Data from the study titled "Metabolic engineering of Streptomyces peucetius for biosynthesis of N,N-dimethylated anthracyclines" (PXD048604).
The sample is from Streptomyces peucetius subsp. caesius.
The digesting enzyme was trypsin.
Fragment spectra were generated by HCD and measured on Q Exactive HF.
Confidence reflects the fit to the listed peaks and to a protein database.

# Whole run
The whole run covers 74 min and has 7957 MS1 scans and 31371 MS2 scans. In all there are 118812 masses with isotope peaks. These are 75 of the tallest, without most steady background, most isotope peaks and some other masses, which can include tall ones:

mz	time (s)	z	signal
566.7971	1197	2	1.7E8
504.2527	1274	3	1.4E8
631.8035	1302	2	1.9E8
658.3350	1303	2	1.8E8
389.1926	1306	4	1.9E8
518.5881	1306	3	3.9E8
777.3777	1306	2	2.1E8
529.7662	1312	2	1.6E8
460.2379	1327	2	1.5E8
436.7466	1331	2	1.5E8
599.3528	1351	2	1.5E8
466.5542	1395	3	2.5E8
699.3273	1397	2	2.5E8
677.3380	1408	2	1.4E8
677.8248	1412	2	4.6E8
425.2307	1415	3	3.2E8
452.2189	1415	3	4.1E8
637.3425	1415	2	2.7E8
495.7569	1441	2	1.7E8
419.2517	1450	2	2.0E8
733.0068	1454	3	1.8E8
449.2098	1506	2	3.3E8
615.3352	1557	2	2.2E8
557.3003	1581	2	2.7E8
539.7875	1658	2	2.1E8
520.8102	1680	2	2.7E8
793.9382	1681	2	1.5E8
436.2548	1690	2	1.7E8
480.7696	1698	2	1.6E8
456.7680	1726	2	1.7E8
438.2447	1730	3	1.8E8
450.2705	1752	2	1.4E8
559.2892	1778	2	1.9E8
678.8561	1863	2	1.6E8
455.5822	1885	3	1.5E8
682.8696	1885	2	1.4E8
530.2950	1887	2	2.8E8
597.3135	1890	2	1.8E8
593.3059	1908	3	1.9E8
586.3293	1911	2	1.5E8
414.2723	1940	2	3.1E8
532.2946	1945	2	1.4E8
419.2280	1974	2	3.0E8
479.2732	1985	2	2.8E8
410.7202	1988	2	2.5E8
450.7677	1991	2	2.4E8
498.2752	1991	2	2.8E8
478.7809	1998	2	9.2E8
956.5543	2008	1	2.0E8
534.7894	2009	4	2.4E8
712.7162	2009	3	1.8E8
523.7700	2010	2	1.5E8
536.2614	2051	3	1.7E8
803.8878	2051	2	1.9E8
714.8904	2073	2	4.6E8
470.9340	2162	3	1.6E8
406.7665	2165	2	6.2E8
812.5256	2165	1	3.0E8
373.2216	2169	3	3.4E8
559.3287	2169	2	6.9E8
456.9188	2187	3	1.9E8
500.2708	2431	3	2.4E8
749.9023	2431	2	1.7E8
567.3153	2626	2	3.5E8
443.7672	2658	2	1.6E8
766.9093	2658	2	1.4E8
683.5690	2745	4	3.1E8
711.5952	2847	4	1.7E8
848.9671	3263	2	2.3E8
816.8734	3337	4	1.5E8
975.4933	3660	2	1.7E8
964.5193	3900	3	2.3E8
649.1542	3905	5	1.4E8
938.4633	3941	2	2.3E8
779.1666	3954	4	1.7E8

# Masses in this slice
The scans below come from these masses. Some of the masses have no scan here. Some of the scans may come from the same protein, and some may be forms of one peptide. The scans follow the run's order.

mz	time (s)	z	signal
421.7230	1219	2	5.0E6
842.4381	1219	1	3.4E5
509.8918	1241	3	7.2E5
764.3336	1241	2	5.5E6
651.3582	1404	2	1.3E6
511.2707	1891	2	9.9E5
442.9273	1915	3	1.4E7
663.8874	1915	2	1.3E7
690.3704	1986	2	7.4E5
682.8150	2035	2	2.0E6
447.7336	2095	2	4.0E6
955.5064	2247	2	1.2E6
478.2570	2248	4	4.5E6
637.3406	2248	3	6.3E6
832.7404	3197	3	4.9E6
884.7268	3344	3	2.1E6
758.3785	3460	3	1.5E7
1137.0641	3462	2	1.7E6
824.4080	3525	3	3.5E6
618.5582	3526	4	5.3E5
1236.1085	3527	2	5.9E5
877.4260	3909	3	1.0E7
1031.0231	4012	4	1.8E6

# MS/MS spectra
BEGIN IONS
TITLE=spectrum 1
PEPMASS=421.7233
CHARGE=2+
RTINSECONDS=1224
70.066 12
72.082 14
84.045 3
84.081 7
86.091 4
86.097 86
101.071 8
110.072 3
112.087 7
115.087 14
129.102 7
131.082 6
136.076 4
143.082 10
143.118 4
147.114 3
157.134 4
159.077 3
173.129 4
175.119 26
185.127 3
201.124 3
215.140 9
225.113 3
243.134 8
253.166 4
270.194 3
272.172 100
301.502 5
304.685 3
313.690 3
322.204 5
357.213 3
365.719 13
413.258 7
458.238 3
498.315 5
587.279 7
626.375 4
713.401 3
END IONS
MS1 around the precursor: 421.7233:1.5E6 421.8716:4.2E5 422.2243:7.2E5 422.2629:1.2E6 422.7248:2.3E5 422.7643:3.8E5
Assignment: AAIEADPR
Probability correct: 0.99
From: Ferritin-like domain-containing protein (OGH68_24130, A0ABY6IB73)
Peak identities: 272.172 = y2; 86.097 = imm L/I; 175.119 = y1; 115.087 = a2; 70.066 = imm P; 143.082 = b2; 215.140 = int IE-CO; 243.134 = int IE; 587.279 = y5; 112.087 = imm R-NH3; 157.134 = int AI-CO; 458.238 = y4; 84.045 = imm E-H2O; 185.127 = int AI

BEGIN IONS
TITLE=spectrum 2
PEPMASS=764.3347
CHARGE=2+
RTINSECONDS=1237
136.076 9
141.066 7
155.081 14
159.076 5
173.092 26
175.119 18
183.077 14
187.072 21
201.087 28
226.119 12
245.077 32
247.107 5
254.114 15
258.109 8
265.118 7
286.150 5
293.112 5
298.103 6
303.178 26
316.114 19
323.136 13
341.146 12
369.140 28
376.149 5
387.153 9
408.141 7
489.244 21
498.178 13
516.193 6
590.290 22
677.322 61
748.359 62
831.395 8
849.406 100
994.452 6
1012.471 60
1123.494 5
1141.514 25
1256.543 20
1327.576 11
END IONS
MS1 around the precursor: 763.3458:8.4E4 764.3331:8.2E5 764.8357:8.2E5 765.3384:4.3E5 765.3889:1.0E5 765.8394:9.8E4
Assignment: EAADEYTASTGEQR
Probability correct: 0.99
Peak identities: 849.406 = y8; 748.359 = y7; 677.322 = y6; 1012.471 = y9; 245.077 = int DE; 369.140 = b4-H2O; 201.087 = b2; 173.092 = a2; 303.178 = y2; 1141.514 = y10; 590.290 = y5; 187.072 = int AD; 489.244 = y4; 1256.543 = y11; 316.114 = int ADE; 175.119 = y1; 254.114 = b3-H2O; 183.077 = b2-H2O; 498.178 = b5-H2O; 1327.576 = y12; 136.076 = imm Y; 387.153 = b4; 831.395 = y8-H2O; 258.109 = int EQ; 265.118 = int YT; 141.066 = int AS-H2O; 408.141 = int DEY; 994.452 = y9-H2O; 516.193 = b5; 298.103 = int ADE-H2O; 247.107 = int YT-H2O; 159.076 = int AS; 286.150 = y2-NH3; 1123.494 = y10-H2O; 293.112 = int EY

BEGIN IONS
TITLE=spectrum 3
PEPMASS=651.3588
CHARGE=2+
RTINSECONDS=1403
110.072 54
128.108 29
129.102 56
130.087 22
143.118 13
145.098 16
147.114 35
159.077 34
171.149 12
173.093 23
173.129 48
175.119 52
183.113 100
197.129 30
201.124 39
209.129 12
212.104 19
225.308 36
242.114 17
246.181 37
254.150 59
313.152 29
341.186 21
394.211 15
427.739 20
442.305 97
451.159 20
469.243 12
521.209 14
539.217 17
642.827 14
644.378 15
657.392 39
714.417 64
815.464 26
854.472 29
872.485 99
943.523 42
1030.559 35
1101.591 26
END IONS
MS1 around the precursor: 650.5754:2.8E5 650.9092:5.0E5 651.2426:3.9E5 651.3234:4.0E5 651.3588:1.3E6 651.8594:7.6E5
Assignment: VTASAGTGGGTPVVK
Probability correct: 0.99
Peak identities: 183.113 = b2-H2O; 872.485 = y10; 442.305 = y4; 714.417 = y8; 254.150 = b3-H2O; 129.102 = y1-H2O; 173.129 = a2; 943.523 = y11; 201.124 = b2; 657.392 = y7; 246.181 = y2; 1030.559 = y12; 147.114 = y1; 159.077 = int AS; 197.129 = int PV; 313.152 = int GGTP; 854.472 = y10-H2O; 1101.591 = y13; 815.464 = y9; 173.093 = int TA; 130.087 = y1-NH3; 341.186 = b4-H2O; 427.739 = y10-H2O++; 145.098 = int TA-CO; 469.243 = b6-H2O

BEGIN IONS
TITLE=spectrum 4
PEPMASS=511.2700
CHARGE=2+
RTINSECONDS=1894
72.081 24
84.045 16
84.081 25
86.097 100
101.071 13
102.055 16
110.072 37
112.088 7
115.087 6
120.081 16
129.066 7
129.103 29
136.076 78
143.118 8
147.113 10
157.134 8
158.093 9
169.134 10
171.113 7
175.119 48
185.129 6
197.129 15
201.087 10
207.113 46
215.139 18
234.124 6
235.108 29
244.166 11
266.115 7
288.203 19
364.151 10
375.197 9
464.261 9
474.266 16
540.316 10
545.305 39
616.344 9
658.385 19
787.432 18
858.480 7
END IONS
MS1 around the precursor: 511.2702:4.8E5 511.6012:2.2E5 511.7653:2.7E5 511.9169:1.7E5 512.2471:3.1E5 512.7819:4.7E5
Assignment: YAELAVAER
Probability correct: 0.99
Peak identities: 86.097 = imm L/I; 136.076 = imm Y; 175.119 = y1; 207.113 = a2; 545.305 = y5; 235.108 = b2; 72.081 = imm V; 658.385 = y6; 787.432 = y7; 102.055 = imm E; 474.266 = y4; 84.045 = imm E-H2O; 364.151 = b3; 201.087 = int AE; 158.093 = y1-NH3; 375.197 = y3; 157.134 = int LA-CO; 143.118 = int AV-CO; 171.113 = int AV; 112.088 = imm R-NH3; 185.129 = int LA

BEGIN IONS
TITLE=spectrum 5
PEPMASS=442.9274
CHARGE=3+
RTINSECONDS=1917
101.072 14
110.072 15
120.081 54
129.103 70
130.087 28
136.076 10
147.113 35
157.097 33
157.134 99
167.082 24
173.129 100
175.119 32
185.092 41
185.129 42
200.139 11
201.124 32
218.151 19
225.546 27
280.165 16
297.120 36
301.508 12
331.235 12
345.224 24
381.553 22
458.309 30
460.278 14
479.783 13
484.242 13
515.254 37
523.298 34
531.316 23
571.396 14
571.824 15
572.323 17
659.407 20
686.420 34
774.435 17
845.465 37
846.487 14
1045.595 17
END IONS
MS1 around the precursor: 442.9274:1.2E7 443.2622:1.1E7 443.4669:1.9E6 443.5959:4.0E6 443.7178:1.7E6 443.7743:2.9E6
Assignment: LAPSLADKAELAK
Probability correct: 0.99
From: Ferritin-like domain-containing protein (OGH68_24130, A0ABY6IB73)
Peak identities: 157.134 = a2; 129.103 = y1-H2O; 185.129 = b2; 845.465 = y8; 147.113 = y1; 523.298 = y10++; 201.124 = y2-NH3; 130.087 = y1-NH3; 531.316 = y5; 381.553 = y11+++; 659.407 = y6; 218.151 = y2; 774.435 = y7; 1045.595 = y10; 572.323 = y11++ isotope; 571.824 = y11++; 460.278 = y4; 484.242 = int PSLAD; 479.783 = y9++; 331.235 = y3; 200.139 = y2-H2O

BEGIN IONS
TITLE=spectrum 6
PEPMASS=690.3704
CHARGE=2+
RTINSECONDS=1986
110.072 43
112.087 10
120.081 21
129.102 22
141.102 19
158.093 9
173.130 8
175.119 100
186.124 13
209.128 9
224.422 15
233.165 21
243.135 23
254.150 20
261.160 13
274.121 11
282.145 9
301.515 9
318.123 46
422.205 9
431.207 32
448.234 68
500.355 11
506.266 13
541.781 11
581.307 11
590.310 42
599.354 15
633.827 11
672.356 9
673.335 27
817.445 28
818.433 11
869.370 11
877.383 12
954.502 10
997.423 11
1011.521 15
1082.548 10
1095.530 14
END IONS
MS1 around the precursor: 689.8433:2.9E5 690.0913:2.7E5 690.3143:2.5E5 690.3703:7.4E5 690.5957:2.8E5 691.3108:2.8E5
Assignment: LSPAGHSDDVLLR
Probability correct: 0.99
Peak identities: 175.119 = y1; 110.072 = imm H; 590.310 = y11++; 817.445 = y7; 1011.521 = y9; 506.266 = y9++; 581.307 = y11-H2O++; 500.355 = y4; 633.827 = y12++; 541.781 = y10++; 954.502 = y8; 1082.548 = y10; 112.087 = imm R-NH3; 158.093 = y1-NH3; 173.130 = a2

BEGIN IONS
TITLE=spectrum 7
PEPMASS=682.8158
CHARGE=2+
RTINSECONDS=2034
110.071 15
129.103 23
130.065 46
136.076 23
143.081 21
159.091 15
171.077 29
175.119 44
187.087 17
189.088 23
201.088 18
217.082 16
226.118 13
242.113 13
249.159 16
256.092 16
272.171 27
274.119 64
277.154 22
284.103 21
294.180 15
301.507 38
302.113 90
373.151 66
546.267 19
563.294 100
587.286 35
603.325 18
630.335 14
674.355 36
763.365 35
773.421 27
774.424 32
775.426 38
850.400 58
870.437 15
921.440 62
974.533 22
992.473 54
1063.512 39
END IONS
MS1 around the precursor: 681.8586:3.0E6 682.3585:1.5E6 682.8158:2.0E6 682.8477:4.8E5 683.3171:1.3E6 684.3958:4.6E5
Assignment: DWAAASAEPQYR
Probability correct: 0.99
From: Ferritin-like domain-containing protein (OGH68_24130, A0ABY6IB73)
Peak identities: 563.294 = y4; 302.113 = b2; 373.151 = b3; 274.119 = a2; 921.440 = y8; 850.400 = y7; 992.473 = y9; 175.119 = y1; 1063.512 = y10; 763.365 = y6; 136.076 = imm Y; 143.081 = int AA; 284.103 = b2-H2O; 546.267 = y4-NH3; 201.088 = int AE; 159.091 = imm W; 226.118 = int PQ

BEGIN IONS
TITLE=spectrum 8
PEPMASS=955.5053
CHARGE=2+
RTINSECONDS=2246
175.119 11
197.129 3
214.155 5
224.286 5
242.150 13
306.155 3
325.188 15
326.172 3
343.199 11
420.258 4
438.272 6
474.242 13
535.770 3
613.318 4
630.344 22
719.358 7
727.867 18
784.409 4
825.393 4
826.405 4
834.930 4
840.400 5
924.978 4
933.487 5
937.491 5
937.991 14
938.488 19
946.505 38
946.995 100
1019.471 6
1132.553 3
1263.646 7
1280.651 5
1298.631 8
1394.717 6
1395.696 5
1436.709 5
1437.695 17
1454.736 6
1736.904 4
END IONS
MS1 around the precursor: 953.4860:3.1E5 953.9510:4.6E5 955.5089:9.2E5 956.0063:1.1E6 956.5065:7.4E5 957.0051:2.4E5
Assignment: QLTIPAHLAYGDRGAGGGR
Probability correct: 0.90
Peak identities: 946.995 = precursor-NH3++; 946.505 = precursor-H2O++; 630.344 = y7; 727.867 = y15++; 1437.695 = y15-NH3; 325.188 = b3-H2O; 474.242 = y6; 242.150 = b2; 343.199 = b3; 175.119 = y1; 1263.646 = b12-NH3; 719.358 = y15-NH3++; 438.272 = b4-H2O; 1019.471 = y11-NH3; 1454.736 = y15; 1436.709 = y15-H2O; 214.155 = a2; 613.318 = y7-NH3; 784.409 = y16++; 834.930 = y17++; 1132.553 = y12-NH3; 326.172 = b3-NH3; 306.155 = int PAH

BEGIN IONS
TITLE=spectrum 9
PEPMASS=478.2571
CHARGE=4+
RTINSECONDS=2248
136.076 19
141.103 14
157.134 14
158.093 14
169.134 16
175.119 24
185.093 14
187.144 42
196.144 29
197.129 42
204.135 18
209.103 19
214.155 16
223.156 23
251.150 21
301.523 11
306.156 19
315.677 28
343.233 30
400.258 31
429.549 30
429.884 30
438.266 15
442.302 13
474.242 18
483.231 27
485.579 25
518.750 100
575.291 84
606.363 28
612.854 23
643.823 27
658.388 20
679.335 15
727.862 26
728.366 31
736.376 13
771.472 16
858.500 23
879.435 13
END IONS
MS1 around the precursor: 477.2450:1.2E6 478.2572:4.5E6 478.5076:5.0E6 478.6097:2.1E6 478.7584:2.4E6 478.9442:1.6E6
Same neutral mass as scan 8, at another charge and at about the same time. The peaks in common include scan 8's y1, y6 and y15++.
Assignment: QLTIPAHLAYGDRGAGGGR
Probability correct: 0.99
Peak identities: 518.750 = y11++; 575.291 = y12++; 728.366 = y15++ isotope; 429.884 = y13+++ isotope; 429.549 = y13+++; 315.677 = y7++; 606.363 = b6-H2O; 483.231 = y10++; 643.823 = y13++; 727.862 = y15++; 485.579 = y15+++; 175.119 = y1; 223.156 = int HL-CO; 251.150 = int HL; 209.103 = int AH; 306.156 = int PAH; 136.076 = imm Y; 474.242 = y6; 214.155 = a2; 438.266 = b4-H2O; 679.335 = y14++; 158.093 = y1-NH3

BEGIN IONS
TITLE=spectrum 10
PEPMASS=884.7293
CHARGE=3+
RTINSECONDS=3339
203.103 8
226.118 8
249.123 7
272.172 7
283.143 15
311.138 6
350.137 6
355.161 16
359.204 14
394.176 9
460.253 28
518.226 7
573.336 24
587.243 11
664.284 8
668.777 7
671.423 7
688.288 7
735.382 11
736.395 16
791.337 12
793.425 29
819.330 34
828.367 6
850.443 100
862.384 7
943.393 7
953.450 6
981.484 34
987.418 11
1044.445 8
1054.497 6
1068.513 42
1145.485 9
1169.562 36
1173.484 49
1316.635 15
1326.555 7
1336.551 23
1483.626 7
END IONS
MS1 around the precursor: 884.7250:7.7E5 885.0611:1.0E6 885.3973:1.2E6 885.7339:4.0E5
Assignment: TEDGREMPAGEYFTSMGGYLTSRP
Probability correct: 0.99
Peak identities: 850.443 = y8; 1173.484 = b11; 1068.513 = y10; 1169.562 = y11; 819.330 = b7; 981.484 = y9; 793.425 = y7; 460.253 = y4; 573.336 = y5; 1336.551 = b12; 355.161 = int PAGE; 736.395 = y6; 283.143 = int YF-CO; 1316.635 = y12; 359.204 = y3; 791.337 = a7; 987.418 = b9; 587.243 = b11++; 1145.485 = a11; 203.103 = a2; 226.118 = int PAG; 1044.445 = b10; 249.123 = int FT; 272.172 = y2; 518.226 = int PAGEY; 688.288 = b6; 1483.626 = b13; 668.777 = b12++; 311.138 = int YF; 350.137 = int GEY

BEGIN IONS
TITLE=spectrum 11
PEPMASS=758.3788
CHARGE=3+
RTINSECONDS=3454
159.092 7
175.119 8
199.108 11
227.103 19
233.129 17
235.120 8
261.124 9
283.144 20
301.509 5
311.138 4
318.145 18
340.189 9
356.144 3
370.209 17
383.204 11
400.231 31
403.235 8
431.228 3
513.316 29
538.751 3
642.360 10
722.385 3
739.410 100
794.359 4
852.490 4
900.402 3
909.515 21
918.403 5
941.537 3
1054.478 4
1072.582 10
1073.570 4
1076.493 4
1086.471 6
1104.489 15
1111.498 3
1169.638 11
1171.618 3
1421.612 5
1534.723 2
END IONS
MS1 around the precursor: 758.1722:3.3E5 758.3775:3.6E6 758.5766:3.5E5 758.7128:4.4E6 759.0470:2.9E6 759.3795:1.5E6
Assignment: FYGSPHAGTWPYGLPELPGAR
Probability correct: 0.99
Peak identities: 739.410 = y7; 400.231 = y4; 513.316 = y5; 909.515 = y9; 283.144 = a2; 227.103 = int PE; 318.145 = int PYG; 370.209 = y7++; 233.129 = int PY-CO; 1104.489 = b10; 199.108 = int PE-CO; 383.204 = y4-NH3; 1169.638 = y11; 1072.582 = y10; 642.360 = y6; 261.124 = int PY; 340.189 = int LPE; 175.119 = y1; 235.120 = int PH; 159.092 = imm W; 1086.471 = b10-H2O; 1421.612 = b13; 918.403 = b9; 852.490 = y8; 311.138 = b2; 1076.493 = a10; 722.385 = y7-NH3; 431.228 = int PYGL; 900.402 = b9-H2O; 1534.723 = b14

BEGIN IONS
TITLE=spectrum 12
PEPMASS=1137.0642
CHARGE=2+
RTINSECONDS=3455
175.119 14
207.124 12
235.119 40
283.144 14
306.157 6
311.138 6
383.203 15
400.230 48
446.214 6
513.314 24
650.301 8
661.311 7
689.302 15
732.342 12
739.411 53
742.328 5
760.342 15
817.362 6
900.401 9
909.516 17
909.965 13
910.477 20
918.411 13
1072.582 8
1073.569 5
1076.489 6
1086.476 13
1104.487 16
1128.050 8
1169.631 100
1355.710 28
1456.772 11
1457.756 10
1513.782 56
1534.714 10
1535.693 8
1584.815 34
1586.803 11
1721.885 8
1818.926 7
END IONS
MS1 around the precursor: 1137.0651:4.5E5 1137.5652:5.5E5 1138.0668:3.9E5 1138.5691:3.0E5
The same neutral mass as scan 11, in a different charge state and at about the same time. Shared peaks include that scan's b14, y1, y4, y5, y7, y9, y10 and y11.
Assignment: FYGSPHAGTWPYGLPELPGAR
Probability correct: 0.99
Peak identities: 1169.631 = y11; 1513.782 = y14; 739.411 = y7; 400.230 = y4; 235.119 = int PH; 1584.815 = y15; 1355.710 = y12; 513.314 = y5; 909.516 = y9; 1104.487 = b10; 760.342 = b7; 383.203 = y4-NH3; 689.302 = b6; 283.144 = a2; 175.119 = y1; 909.965 = y17++; 1086.476 = b10-H2O; 918.411 = b9; 732.342 = a7; 207.124 = int PH-CO; 1456.772 = y13; 1534.714 = b14; 900.401 = b9-H2O; 1721.885 = y16; 650.301 = int PHAGTW; 1072.582 = y10; 1128.050 = precursor-H2O++; 661.311 = a6; 1818.926 = y17; 311.138 = b2; 817.362 = b8; 306.157 = int PHA; 1076.489 = a10; 742.328 = b7-H2O

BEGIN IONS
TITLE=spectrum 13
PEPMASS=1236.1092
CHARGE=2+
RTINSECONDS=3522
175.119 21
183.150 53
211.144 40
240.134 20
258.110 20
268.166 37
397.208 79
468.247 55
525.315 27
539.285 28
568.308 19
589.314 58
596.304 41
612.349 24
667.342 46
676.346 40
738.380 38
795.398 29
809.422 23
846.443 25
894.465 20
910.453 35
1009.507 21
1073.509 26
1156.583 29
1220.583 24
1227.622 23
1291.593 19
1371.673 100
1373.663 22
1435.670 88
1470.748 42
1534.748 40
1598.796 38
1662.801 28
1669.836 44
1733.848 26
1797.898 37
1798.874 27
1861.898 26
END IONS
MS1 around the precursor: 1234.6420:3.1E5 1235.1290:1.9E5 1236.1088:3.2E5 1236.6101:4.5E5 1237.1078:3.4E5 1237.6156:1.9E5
Assignment: AAPLGEAGAAQVGSAFYSFSPAM(ox)VR
Probability correct: 0.99
Peak identities: 1371.673 = y13-CH4SO; 1435.670 = y13; 397.208 = int PLGE; 589.314 = y5; 468.247 = int PLGEA; 183.150 = int PL-CO; 667.342 = b8; 1669.836 = y16-CH4SO; 1470.748 = y14-CH4SO; 211.144 = int PL; 1534.748 = y14; 676.346 = y6; 1598.796 = y15-CH4SO; 738.380 = b9; 268.166 = int PLG; 1797.898 = y18-CH4SO; 910.453 = y8; 1156.583 = y10-CH4SO; 1662.801 = y15; 539.285 = b6; 525.315 = y5-CH4SO; 1861.898 = y18; 1073.509 = y9; 1733.848 = y16; 1220.583 = y10; 612.349 = y6-CH4SO; 809.422 = b10; 1227.622 = y11-CH4SO; 1009.507 = y9-CH4SO; 175.119 = y1; 240.134 = b3; 258.110 = int GEA

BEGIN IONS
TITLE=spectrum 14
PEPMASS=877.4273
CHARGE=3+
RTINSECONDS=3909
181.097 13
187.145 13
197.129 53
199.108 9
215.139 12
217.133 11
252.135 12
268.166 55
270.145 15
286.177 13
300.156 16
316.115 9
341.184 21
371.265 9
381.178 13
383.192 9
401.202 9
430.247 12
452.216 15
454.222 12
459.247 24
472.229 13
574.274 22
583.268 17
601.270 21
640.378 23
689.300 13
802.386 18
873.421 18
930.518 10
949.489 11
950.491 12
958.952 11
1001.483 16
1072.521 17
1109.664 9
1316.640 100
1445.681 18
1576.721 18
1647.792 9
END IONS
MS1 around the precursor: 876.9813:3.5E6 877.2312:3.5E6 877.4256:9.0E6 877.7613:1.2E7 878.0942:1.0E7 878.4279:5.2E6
Assignment: LTAIDAEPTAAMEPFAQALDDFHR
Probability correct: 0.99
From: Ferritin-like domain-containing protein (OGH68_24130, A0ABY6IB73)
Peak identities: 1316.640 = y11; 268.166 = b3-H2O; 197.129 = b2-H2O; 459.247 = y3; 574.274 = y4; 341.184 = int PTAA; 873.421 = y7; 1576.721 = y13; 1445.681 = y12; 802.386 = y6; 1072.521 = y9; 300.156 = int AID; 1001.483 = y8; 270.145 = int PTA; 286.177 = b3; 187.145 = a2; 181.097 = int PT-H2O; 689.300 = y5; 252.135 = int PTA-H2O; 215.139 = b2; 958.952 = y17++; 316.115 = int DAE; 401.202 = int TAID; 199.108 = int PT

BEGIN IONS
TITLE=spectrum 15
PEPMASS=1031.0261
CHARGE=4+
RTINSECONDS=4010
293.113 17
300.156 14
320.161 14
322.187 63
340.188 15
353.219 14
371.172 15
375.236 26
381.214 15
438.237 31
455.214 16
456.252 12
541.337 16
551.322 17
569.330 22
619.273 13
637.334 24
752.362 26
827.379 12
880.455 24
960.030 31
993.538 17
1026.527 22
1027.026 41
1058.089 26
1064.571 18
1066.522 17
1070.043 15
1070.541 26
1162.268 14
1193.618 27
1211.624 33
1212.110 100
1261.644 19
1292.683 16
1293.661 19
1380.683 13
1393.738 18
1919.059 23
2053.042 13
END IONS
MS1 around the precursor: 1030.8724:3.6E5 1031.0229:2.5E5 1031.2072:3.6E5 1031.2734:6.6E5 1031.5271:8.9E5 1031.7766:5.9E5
Assignment: VGYETSPLEDGSLDGYSVHPVPLTTLTVEALKDFDLSR
Probability correct: 0.90
Peak identities: 960.030 = y17++; 1193.618 = y10; 1058.089 = y19++; 752.362 = y6; 375.236 = y3; 880.455 = y7; 637.334 = y5; 1919.059 = y17; 1026.527 = precursor-H2O++++; 1064.571 = y9; 1393.738 = y12; 993.538 = y8; 1292.683 = y11; 455.214 = int PLED; 340.188 = int PLE; 300.156 = int VEA; 320.161 = b3; 619.273 = b6-H2O

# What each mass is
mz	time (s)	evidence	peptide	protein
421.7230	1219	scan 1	AAIEADPR	Ferritin-like domain-containing protein (A0ABY6IB73)
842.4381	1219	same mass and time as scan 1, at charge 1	AAIEADPR	Ferritin-like domain-containing protein (A0ABY6IB73)
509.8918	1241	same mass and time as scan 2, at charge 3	EAADEYTASTGEQR	-
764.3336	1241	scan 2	EAADEYTASTGEQR	-
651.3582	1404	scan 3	VTASAGTGGGTPVVK	-
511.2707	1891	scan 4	YAELAVAER	-
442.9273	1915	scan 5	LAPSLADKAELAK	Ferritin-like domain-containing protein (A0ABY6IB73)
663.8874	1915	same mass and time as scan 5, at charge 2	LAPSLADKAELAK	Ferritin-like domain-containing protein (A0ABY6IB73)
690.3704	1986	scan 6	LSPAGHSDDVLLR	-
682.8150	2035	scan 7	DWAAASAEPQYR	Ferritin-like domain-containing protein (A0ABY6IB73)
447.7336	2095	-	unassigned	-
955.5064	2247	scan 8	QLTIPAHLAYGDRGAGGGR	-
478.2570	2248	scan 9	QLTIPAHLAYGDRGAGGGR	-
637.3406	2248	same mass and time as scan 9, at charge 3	QLTIPAHLAYGDRGAGGGR	-
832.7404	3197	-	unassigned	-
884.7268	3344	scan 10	TEDGREMPAGEYFTSMGGYLTSRP	-
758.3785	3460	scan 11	FYGSPHAGTWPYGLPELPGAR	-
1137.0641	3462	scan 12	FYGSPHAGTWPYGLPELPGAR	-
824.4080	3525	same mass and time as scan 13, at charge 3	AAPLGEAGAAQVGSAFYSFSPAM(ox)VR	-
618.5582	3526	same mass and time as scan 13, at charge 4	AAPLGEAGAAQVGSAFYSFSPAM(ox)VR	-
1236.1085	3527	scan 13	AAPLGEAGAAQVGSAFYSFSPAM(ox)VR	-
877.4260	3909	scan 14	LTAIDAEPTAAMEPFAQALDDFHR	Ferritin-like domain-containing protein (A0ABY6IB73)
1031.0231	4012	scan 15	VGYETSPLEDGSLDGYSVHPVPLTTLTVEALKDFDLSR	-

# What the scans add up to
- Scans 1, 5, 7 and 14: 4 peptides of Ferritin-like domain-containing protein (OGH68_24130, A0ABY6IB73). These scans cover residues 20-31, 58-70, 86-109 and 168-175 of its 244 residues.